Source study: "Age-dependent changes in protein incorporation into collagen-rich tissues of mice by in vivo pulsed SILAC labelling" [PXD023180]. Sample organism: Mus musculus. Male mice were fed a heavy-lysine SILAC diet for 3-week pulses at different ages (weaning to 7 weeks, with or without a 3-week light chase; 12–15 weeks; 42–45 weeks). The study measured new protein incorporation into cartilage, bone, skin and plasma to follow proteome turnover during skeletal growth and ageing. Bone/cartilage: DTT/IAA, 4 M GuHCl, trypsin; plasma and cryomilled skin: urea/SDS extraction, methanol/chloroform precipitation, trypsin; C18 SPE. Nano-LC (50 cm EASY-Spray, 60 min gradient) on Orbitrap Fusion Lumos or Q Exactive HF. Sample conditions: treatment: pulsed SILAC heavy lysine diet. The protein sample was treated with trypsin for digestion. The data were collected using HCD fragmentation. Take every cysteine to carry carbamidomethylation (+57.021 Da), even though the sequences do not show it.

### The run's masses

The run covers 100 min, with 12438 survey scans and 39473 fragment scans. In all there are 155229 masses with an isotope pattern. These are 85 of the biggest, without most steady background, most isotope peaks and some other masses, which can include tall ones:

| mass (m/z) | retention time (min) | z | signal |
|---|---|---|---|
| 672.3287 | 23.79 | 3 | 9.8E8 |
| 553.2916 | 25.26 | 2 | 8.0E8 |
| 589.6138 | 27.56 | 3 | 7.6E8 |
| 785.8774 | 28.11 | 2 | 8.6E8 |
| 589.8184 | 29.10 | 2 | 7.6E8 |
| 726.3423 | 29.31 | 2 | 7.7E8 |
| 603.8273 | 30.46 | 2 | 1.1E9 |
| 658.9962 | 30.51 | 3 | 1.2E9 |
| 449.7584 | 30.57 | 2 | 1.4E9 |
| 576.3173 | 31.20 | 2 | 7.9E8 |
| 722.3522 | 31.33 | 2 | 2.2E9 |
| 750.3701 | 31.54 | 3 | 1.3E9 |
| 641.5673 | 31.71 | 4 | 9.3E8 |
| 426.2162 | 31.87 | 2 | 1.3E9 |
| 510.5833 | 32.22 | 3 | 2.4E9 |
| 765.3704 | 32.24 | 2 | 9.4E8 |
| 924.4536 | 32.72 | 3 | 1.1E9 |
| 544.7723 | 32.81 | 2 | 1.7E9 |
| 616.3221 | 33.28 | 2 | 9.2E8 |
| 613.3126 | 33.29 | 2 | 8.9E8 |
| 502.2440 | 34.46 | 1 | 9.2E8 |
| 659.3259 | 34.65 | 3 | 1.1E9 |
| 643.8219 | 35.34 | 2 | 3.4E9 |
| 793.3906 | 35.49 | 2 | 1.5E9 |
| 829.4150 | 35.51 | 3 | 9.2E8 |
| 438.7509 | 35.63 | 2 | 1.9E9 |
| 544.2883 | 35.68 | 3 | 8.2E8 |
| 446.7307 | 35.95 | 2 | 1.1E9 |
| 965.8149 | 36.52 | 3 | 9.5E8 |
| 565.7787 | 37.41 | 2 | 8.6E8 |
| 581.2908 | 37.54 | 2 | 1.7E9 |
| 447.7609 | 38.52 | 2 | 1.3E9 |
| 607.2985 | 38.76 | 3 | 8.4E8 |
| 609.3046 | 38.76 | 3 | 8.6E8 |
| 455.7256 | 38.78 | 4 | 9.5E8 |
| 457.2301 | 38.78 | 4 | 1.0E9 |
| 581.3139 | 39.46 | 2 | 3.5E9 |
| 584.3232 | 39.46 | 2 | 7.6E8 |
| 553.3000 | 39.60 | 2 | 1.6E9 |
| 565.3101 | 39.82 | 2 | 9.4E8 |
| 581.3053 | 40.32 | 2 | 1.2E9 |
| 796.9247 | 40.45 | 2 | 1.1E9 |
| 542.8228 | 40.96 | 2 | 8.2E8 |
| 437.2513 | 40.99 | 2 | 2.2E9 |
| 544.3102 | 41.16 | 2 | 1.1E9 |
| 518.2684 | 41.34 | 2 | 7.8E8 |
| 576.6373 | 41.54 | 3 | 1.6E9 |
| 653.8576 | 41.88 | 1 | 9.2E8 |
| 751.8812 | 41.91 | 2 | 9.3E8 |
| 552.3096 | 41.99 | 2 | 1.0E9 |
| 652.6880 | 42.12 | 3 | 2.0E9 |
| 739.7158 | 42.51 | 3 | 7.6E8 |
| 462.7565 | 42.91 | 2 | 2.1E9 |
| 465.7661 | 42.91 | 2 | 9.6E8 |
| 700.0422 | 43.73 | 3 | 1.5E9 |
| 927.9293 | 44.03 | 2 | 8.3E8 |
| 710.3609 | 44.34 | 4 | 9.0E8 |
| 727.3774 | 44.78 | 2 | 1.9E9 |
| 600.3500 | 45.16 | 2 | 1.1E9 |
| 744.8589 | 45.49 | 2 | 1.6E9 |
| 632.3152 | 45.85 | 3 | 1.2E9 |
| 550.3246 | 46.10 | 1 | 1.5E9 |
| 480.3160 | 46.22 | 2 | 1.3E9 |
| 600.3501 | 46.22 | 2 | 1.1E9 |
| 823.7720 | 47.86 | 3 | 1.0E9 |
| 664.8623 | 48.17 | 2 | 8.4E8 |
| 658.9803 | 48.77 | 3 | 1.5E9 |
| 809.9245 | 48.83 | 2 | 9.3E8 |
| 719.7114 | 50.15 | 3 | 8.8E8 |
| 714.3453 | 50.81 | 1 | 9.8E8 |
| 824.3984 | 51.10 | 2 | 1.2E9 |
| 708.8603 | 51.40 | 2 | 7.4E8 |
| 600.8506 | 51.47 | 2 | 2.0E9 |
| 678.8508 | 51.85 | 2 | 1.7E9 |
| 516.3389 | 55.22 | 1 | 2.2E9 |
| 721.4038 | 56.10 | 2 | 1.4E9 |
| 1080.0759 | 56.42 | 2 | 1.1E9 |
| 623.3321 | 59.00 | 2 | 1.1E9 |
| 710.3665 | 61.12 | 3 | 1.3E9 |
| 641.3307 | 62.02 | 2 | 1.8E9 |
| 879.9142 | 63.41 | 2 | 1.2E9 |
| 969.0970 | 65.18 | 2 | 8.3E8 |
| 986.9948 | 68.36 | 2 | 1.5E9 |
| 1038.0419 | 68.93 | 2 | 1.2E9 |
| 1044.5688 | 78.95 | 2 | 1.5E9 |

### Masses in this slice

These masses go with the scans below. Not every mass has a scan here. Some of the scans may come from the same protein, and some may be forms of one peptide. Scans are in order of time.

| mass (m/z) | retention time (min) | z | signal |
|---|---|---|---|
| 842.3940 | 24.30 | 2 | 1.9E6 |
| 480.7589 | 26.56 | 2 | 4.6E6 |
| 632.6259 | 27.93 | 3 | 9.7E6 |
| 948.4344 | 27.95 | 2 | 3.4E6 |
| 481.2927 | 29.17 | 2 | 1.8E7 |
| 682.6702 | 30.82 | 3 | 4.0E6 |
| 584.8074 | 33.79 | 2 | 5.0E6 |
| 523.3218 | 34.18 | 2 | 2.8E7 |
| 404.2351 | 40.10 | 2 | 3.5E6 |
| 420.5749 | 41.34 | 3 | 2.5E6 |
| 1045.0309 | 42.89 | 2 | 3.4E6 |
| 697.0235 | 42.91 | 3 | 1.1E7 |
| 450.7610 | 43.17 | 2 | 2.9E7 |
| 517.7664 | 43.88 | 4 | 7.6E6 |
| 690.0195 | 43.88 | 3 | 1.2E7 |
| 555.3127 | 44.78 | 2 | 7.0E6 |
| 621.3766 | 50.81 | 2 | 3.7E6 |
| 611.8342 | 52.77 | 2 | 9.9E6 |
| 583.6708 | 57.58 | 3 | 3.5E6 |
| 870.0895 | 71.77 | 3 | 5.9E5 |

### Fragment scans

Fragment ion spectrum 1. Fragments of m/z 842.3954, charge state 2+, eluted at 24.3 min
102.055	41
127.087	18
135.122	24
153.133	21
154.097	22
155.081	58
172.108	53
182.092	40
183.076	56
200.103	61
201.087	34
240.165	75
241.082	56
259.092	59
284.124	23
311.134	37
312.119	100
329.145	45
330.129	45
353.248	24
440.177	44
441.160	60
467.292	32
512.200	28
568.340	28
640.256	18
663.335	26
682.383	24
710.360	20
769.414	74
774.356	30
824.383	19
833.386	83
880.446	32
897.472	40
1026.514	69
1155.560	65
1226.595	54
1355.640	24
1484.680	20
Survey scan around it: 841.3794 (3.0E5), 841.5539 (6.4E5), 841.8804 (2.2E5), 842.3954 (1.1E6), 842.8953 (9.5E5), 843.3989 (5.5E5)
Interpreted peaks:
mz,ion
153.133,y1
240.165,y2
353.248,y3
467.292,y4
568.340,y5
682.383,y6
769.414,y7
897.472,y8
1026.514,y9
1155.560,y10
1226.595,y11
1355.640,y12
1484.680,y13
200.103,b2
329.145,b3
135.122,y1-H2O
880.446,y8-NH3
182.092,b2-H2O
183.076,b2-NH3
311.134,b3-H2O
312.119,b3-NH3
440.177,b4-H2O
441.160,b4-NH3
512.200,b5-NH3
640.256,b6-H2O
172.108,a2
833.386,prec-H2O++
201.087,int. AE
241.082,int. EE-H2O
259.092,int. EE
330.129,int. AEE
102.055,Imm-E
Proposed peptide: QAEEAEEQSNTNLSK[Label:13C(6)]
Conf.: confident, 99%
Next best: none
Protein: Myosin-2 (Myh2, G3UW82)

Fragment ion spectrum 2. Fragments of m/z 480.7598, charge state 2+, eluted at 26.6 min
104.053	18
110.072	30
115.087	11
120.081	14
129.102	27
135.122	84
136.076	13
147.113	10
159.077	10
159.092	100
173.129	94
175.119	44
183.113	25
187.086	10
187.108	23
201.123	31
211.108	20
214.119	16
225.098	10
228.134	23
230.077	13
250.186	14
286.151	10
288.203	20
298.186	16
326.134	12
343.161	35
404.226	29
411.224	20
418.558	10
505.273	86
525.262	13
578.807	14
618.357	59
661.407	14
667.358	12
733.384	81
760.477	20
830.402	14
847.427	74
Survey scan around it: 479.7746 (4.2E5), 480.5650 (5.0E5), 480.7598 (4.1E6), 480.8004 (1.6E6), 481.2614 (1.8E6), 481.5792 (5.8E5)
Interpreted peaks:
mz,ion
175.119,y1
404.226,y3
505.273,y4
618.357,y5
733.384,y6
847.427,y7
228.134,b2
343.161,b3
286.151,y2-NH3
830.402,y7-NH3
211.108,b2-NH3
326.134,b3-NH3
230.077,int. ND
Proposed peptide: INDLTTQR
Conf.: confident, 99%
Next best: none
Protein: Myosin-2 (Myh2, G3UW82)

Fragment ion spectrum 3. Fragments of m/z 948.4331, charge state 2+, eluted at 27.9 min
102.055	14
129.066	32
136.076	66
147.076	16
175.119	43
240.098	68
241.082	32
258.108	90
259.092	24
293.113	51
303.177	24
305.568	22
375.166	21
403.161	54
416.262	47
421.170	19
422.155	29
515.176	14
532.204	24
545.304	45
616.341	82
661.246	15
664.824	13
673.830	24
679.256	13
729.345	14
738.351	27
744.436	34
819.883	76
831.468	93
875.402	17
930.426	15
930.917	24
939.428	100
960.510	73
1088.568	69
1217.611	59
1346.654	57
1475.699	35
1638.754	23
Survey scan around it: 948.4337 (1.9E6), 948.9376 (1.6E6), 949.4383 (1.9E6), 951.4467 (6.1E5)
Interpreted peaks:
mz,ion
175.119,y1
303.177,y2
416.262,y3
545.304,y4
616.341,y5
744.436,y6
831.468,y7
960.510,y8
1088.568,y9
1217.611,y10
1346.654,y11
673.830,y11++
1475.699,y12
738.351,y12++
1638.754,y13
819.883,y13++
258.108,b2
421.170,b3
679.256,b5
664.824,y11-H2O++
729.345,y12-H2O++
875.402,y14-NH3++
240.098,b2-H2O
241.082,b2-NH3
403.161,b3-H2O
532.204,b4-H2O
661.246,b5-H2O
102.055,a1
939.428,prec-H2O++
259.092,int. EE
293.113,int. YE
422.155,int. YEE
136.076,Imm-Y
Proposed peptide: EQYEEEQESKAELQR
Conf.: confident, 99%
Next best: none
Protein: Myosin-2 (Myh2, G3UW82)

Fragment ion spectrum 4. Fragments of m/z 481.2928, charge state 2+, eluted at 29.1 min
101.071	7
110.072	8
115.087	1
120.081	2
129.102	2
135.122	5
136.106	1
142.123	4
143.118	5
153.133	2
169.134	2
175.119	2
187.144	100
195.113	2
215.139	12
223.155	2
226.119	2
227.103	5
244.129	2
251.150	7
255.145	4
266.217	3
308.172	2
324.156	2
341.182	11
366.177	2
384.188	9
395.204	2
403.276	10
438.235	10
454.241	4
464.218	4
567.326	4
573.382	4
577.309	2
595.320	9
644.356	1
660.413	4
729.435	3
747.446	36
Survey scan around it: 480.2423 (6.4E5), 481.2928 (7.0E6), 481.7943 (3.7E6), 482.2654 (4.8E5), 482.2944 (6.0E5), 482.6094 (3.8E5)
Interpreted peaks:
mz,ion
153.133,y1
266.217,y2
403.276,y3
573.382,y5
660.413,y6
747.446,y7
215.139,b2
135.122,y1-H2O
136.106,y1-NH3
729.435,y7-H2O
187.144,a2
223.155,int. IH-CO
251.150,int. IH
308.172,int. GIH
395.204,int. SGIH
110.072,Imm-H
Proposed peptide: TISSGIHLK[Label:13C(6)]
Conf.: confident, 99%
Next best: none
Protein: Platelet factor 4 (Pf4, Q9Z126)

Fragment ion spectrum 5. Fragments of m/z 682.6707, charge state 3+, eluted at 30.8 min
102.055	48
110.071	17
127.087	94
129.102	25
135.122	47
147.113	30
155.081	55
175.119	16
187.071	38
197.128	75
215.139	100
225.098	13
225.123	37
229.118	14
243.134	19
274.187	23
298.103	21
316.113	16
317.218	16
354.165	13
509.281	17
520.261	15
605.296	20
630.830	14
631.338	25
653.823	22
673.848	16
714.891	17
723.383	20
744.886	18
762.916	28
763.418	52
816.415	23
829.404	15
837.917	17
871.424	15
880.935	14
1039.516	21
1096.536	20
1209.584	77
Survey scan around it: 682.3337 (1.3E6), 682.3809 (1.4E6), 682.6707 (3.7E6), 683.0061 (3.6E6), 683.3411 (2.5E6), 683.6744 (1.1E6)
Interpreted peaks:
mz,ion
147.113,y1
317.218,y3
631.338,y6
630.830,y11++
744.886,y13++
837.917,y15++
243.134,b2
129.102,y1-H2O
829.404,y15-NH3++
225.123,b2-H2O
354.165,b3-H2O
102.055,a1
215.139,a2
298.103,int. EGE-H2O
316.113,int. EGE
Proposed peptide: ELEGEVESEQKR[Deamidated]NAEAVK
Conf.: tentative, 40%
Next best: none
Protein: Myosin-2 (Myh2, G3UW82), if the peptide is right

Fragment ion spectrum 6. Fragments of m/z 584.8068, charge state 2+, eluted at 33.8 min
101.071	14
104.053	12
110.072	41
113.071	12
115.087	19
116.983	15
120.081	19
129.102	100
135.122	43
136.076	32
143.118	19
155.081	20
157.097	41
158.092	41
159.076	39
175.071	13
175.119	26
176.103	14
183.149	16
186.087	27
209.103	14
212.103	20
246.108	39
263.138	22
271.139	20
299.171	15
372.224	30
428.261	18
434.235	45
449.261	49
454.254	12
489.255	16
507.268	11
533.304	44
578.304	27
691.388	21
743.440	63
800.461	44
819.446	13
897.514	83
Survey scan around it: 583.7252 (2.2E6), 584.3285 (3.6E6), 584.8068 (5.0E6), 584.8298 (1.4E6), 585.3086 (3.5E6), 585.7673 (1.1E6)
Interpreted peaks:
mz,ion
176.103,y1
186.087,b2
299.171,b3
507.268,b5
578.304,b6
691.388,b7
819.446,b8
159.076,y1-NH3
246.108,y2-NH3
489.255,b5-H2O
158.092,a2
101.071,Imm-Q
110.072,Imm-H
Proposed peptide: NALAHALQSSR[Deamidated]
Conf.: fairly confident, 90%
Next best: none
Protein: Myosin-2 (Myh2, G3UW82) (or a close relative)

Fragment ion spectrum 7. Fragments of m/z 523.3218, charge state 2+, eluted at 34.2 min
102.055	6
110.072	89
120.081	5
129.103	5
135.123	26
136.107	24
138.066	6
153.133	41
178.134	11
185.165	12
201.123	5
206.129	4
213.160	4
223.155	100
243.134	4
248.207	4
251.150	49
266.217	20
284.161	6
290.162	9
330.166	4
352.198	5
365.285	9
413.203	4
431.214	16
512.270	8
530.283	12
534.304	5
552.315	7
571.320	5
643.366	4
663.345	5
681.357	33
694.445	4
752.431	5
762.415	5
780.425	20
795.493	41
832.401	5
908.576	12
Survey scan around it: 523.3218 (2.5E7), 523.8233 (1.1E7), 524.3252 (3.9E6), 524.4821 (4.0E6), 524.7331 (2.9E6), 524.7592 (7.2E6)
Interpreted peaks:
mz,ion
153.133,y1
266.217,y2
365.285,y3
694.445,y6
795.493,y7
908.576,y8
251.150,b2
352.198,b3
552.315,b5
681.357,b6
780.425,b7
135.123,y1-H2O
136.107,y1-NH3
248.207,y2-H2O
534.304,b5-H2O
663.345,b6-H2O
762.415,b7-H2O
223.155,a2
752.431,a7
185.165,int. VI-CO
201.123,int. SL
213.160,int. VI
243.134,int. LE
330.166,int. SLE
431.214,int. TSLE
102.055,Imm-E
110.072,Imm-H
Proposed peptide: HITSLEVIK[Label:13C(6)]
Conf.: confident, 99%
Next best: none
Protein: Platelet factor 4 (Pf4, Q9Z126)

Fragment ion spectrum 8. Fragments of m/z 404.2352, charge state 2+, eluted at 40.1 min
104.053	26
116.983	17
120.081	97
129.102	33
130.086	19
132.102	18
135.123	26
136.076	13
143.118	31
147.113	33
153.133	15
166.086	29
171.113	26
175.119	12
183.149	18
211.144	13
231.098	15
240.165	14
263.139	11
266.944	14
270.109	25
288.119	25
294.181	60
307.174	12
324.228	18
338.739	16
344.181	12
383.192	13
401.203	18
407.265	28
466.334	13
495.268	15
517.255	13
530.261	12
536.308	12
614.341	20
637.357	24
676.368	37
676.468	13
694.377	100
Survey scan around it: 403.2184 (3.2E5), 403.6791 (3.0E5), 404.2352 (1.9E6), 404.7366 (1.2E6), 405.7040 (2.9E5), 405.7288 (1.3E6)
Interpreted peaks:
mz,ion
147.113,y1
294.181,y2
407.265,y3
536.308,y4
637.357,y5
694.377,y6
171.113,b2
401.203,b4
129.102,y1-H2O
130.086,y1-NH3
676.368,y6-H2O
383.192,b4-H2O
143.118,a2
231.098,int. TE
270.109,int. GTE-H2O
288.119,int. GTE
344.181,int. TEL
120.081,Imm-F
Proposed peptide: LGTELFK
Conf.: confident, 99%
Next best: none
Protein: Myosin-2 (Myh2, G3UW82)

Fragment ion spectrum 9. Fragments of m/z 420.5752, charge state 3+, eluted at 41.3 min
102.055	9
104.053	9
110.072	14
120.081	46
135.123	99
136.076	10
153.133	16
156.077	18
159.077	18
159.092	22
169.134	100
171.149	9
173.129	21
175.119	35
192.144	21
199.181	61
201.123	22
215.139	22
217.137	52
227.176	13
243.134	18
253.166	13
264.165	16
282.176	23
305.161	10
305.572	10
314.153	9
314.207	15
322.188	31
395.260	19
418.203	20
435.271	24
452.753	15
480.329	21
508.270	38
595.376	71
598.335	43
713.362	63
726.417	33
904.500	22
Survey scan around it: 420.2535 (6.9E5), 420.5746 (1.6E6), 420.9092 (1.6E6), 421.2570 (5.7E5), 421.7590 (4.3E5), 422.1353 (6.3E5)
Interpreted peaks: none
Proposed peptide: unidentified

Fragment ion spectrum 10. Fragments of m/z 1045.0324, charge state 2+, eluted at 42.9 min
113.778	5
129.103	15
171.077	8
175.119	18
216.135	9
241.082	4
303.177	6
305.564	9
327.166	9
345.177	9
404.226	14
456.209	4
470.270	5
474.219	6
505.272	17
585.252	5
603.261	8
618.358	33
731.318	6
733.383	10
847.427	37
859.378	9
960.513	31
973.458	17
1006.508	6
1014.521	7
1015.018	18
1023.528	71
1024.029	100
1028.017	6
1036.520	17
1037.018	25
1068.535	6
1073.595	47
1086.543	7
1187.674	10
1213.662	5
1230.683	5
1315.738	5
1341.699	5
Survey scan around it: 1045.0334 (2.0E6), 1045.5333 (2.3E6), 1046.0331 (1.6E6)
Relative to scan 2, this peptide measures about 1128.55 Da heavier. The peaks in common include that scan's y1, y3, y4, y5, y6 and y7.
Interpreted peaks:
mz,ion
175.119,y1
303.177,y2
404.226,y3
505.272,y4
618.358,y5
733.383,y6
847.427,y7
960.513,y8
1073.595,y9
1230.683,y10
216.135,b2
345.177,b3
474.219,b4
603.261,b5
731.318,b6
859.378,b7
1213.662,y10-NH3
327.166,b3-H2O
456.209,b4-H2O
585.252,b5-H2O
1036.520,prec-NH3++
1037.018,prec-NH3++ isotope
Proposed peptide: SKEEEQQR[Deamidated]LINDLTTQR
Conf.: fairly confident, 90%
Next best: none
Protein: Myosin-2 (Myh2, G3UW82)

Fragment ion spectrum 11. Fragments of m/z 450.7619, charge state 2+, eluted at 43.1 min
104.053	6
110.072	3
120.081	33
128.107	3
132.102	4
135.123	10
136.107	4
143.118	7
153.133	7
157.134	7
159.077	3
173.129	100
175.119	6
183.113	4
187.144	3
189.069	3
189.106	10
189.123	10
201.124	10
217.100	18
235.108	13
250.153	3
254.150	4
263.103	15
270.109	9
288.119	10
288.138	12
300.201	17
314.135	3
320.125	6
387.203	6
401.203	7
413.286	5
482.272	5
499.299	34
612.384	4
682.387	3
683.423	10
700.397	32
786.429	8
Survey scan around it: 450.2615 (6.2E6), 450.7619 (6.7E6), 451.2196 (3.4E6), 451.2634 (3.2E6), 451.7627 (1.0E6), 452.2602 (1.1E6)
Interpreted peaks:
mz,ion
153.133,y1
300.201,y2
413.286,y3
700.397,y6
201.124,b2
135.123,y1-H2O
136.107,y1-NH3
682.387,y6-H2O
183.113,b2-H2O
173.129,a2
159.077,int. GT
270.109,int. GTE-H2O
288.119,int. GTE
401.203,int. LGTE
120.081,Imm-F
Proposed peptide: SLGTELFK[Label:13C(6)]
Conf.: confident, 99%
Next best: none
Protein: Myosin-2 (Myh2, G3UW82)

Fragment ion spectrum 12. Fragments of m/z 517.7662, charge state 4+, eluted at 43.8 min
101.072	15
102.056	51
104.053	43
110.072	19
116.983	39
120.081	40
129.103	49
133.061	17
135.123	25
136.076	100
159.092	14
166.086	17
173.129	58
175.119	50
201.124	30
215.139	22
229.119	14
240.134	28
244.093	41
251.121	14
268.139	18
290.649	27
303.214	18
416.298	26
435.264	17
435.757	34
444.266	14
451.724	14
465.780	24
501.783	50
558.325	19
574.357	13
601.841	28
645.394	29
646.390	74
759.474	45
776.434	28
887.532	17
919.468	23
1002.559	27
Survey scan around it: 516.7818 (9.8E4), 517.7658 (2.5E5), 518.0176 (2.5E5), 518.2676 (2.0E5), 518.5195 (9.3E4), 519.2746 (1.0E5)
Interpreted peaks:
mz,ion
175.119,y1
303.214,y2
416.298,y3
646.390,y5
759.474,y6
887.532,y7
444.266,y7++
1002.559,y8
501.783,y8++
558.325,y9++
601.841,y10++
435.264,y7-H2O++
435.757,y7-NH3++
173.129,int. SL-CO
201.124,int. SL
215.139,int. TL
229.119,int. LD
244.093,int. DQ
101.072,Imm-Q
102.056,Imm-E
104.053,Imm-M
136.076,Imm-Y
Proposed peptide: MKNAYEESLDQLETLKR
Conf.: confident, 99%
Next best: none
Protein: Myosin-2 (Myh2, G3UW82)

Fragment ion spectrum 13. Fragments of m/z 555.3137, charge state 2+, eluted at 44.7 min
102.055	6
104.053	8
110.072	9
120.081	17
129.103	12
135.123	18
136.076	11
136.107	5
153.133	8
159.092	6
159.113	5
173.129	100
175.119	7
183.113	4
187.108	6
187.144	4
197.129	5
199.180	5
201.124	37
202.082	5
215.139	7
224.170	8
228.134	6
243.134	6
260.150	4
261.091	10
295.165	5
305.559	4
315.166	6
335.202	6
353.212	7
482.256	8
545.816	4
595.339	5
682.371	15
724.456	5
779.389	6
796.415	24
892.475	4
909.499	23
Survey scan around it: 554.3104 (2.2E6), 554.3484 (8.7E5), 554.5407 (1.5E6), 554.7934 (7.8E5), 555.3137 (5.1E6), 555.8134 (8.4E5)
Interpreted peaks:
mz,ion
153.133,y1
224.170,y2
353.212,y3
482.256,y4
595.339,y5
682.371,y6
796.415,y7
909.499,y8
201.124,b2
135.123,y1-H2O
136.107,y1-NH3
335.202,y3-H2O
779.389,y7-NH3
892.475,y8-NH3
183.113,b2-H2O
173.129,a2
202.082,int. NS
215.139,int. LE-CO
228.134,int. LN
243.134,int. LE
315.166,int. LNS
102.055,Imm-E
Proposed peptide: SLLNSLEEAK[Label:13C(6)]
Conf.: confident, 99%
Next best: none
Protein: Clusterin (Clu, Q06890)

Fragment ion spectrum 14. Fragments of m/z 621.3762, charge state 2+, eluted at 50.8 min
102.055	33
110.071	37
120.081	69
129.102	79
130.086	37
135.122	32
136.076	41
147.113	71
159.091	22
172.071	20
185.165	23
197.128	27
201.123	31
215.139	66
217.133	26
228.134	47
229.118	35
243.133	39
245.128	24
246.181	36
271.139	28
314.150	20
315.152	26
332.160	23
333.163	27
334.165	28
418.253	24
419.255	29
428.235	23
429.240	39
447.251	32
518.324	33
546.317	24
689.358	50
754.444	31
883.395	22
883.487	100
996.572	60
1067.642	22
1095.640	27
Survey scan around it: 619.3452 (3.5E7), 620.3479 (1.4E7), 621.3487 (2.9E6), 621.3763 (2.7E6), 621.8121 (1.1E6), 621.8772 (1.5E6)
Interpreted peaks:
mz,ion
147.113,y1
246.181,y2
754.444,b6
883.487,b7
996.572,b8
1095.640,b9
129.102,y1-H2O
130.086,y1-NH3
1067.642,y9-H2O
102.055,Imm-E
Proposed peptide: RLEILEELVK
Conf.: leaning, 80%
Next best: none
Protein: Tenascin XB (Tnxb, A0A5F8MPH8), if the peptide is right

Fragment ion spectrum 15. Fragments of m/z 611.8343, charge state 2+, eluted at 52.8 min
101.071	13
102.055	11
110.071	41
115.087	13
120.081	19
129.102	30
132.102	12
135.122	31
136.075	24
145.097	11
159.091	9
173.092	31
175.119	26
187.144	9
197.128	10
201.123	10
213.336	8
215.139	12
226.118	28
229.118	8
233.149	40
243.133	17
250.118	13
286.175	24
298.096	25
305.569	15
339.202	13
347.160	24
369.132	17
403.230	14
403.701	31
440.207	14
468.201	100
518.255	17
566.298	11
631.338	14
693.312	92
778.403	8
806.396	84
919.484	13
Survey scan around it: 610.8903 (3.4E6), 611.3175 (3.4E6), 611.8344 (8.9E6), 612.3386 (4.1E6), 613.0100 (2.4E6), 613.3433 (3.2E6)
Interpreted peaks:
mz,ion
132.102,y1
233.149,y2
298.096,b2
369.132,b3
468.201,b4
693.312,b6
347.160,b6++
806.396,b7
403.701,b7++
919.484,b8
215.139,y2-H2O
286.175,y3-H2O
440.207,a4
778.403,a7
145.097,int. AT-CO
173.092,int. AT
197.128,int. VP
226.118,int. PQ
339.202,int. PQL
101.071,Imm-Q
110.071,Imm-H
Proposed peptide: HCAVPQLIATL
Conf.: confident, 99%
Next best: none
Protein: Platelet factor 4 (Pf4, Q9Z126)

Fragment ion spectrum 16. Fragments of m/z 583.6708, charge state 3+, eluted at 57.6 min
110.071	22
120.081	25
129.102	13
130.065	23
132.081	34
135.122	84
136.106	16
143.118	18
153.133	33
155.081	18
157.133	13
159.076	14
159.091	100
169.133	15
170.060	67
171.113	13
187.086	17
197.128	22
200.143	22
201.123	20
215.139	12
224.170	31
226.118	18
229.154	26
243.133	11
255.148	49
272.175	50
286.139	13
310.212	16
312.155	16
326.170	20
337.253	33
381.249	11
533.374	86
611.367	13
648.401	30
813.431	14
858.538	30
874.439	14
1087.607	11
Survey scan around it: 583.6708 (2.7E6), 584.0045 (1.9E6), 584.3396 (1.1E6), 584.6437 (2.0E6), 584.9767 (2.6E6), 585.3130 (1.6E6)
Interpreted peaks:
mz,ion
153.133,y1
224.170,y2
337.253,y3
169.133,y3++
533.374,y5
648.401,y6
381.249,y7++
858.538,y8
1087.607,y10
611.367,y11++
135.122,y1-H2O
136.106,y1-NH3
874.439,b7-NH3
272.175,a2
197.128,int. PV
310.212,int. PVL
312.155,int. DPV
326.170,int. PLD
159.091,Imm-W
Proposed peptide: WLDLK[Label:13C(6)]DNPLDPVLAK[Label:13C(6)]
Conf.: confident, 99%
Next best: none
Protein: Leucine-rich repeat-containing protein 59 (Lrrc59, Q922Q8)

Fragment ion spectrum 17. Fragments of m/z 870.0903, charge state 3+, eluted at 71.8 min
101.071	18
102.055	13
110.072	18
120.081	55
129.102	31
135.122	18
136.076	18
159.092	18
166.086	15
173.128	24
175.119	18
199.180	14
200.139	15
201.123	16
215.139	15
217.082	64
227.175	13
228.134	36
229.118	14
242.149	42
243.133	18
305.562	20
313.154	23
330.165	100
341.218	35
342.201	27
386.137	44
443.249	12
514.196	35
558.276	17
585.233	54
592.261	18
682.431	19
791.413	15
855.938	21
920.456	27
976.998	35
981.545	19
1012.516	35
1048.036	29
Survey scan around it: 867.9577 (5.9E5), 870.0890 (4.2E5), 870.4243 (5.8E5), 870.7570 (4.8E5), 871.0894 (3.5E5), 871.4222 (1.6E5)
Interpreted peaks: none
Proposed peptide: not identified

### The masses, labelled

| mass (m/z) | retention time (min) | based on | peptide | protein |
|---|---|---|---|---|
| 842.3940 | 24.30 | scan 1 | QAEEAEEQSNTNLSK[Label:13C(6)] | Myh2 |
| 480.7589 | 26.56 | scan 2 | INDLTTQR | Myh2 |
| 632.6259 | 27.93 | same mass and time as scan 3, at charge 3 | EQYEEEQESKAELQR | Myh2 |
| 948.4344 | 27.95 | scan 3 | EQYEEEQESKAELQR | Myh2 |
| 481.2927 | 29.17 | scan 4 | TISSGIHLK[Label:13C(6)] | Pf4 |
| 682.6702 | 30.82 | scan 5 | ELEGEVESEQKR[Deamidated]NAEAVK (only a guess) | Myh2, if the peptide is right |
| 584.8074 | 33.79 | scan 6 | NALAHALQSSR[Deamidated] | Myh2 (or a close relative) |
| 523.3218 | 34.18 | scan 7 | HITSLEVIK[Label:13C(6)] | Pf4 |
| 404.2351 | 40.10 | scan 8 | LGTELFK | Myh2 |
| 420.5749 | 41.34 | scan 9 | no label | - |
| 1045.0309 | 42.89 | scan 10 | SKEEEQQR[Deamidated]LINDLTTQR | Myh2 |
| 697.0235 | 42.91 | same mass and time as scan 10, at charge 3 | SKEEEQQR[Deamidated]LINDLTTQR | Myh2 |
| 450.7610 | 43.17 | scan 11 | SLGTELFK[Label:13C(6)] | Myh2 |
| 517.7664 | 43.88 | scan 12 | MKNAYEESLDQLETLKR | Myh2 |
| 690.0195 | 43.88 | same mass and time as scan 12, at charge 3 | MKNAYEESLDQLETLKR | Myh2 |
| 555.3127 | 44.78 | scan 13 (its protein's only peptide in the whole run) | SLLNSLEEAK[Label:13C(6)] | Clu (rests on one peptide) |
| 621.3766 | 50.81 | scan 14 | RLEILEELVK (uncertain) | Tnxb, if the peptide is right |
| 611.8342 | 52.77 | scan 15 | HCAVPQLIATL | Pf4 |
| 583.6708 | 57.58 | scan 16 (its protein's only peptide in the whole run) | WLDLK[Label:13C(6)]DNPLDPVLAK[Label:13C(6)] | Lrrc59 (rests on one peptide) |
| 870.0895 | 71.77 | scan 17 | no label | - |

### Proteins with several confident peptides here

- Scans 1, 2, 3, 6, 8, 10, 11 and 12: 8 peptides of Myosin-2 (Myh2, G3UW82). These scans cover residues 1268-1284, 1334-1344, 1352-1366, 1483-1507 and 1888-1902 of its 1942 residues. 1 of the peptides could also come from a close relative. Scan 5 may belong here too.
- Scans 4, 7 and 15: 3 peptides of Platelet factor 4 (Pf4, Q9Z126). These scans cover residues 49-66 and 70-80 of its 105 residues.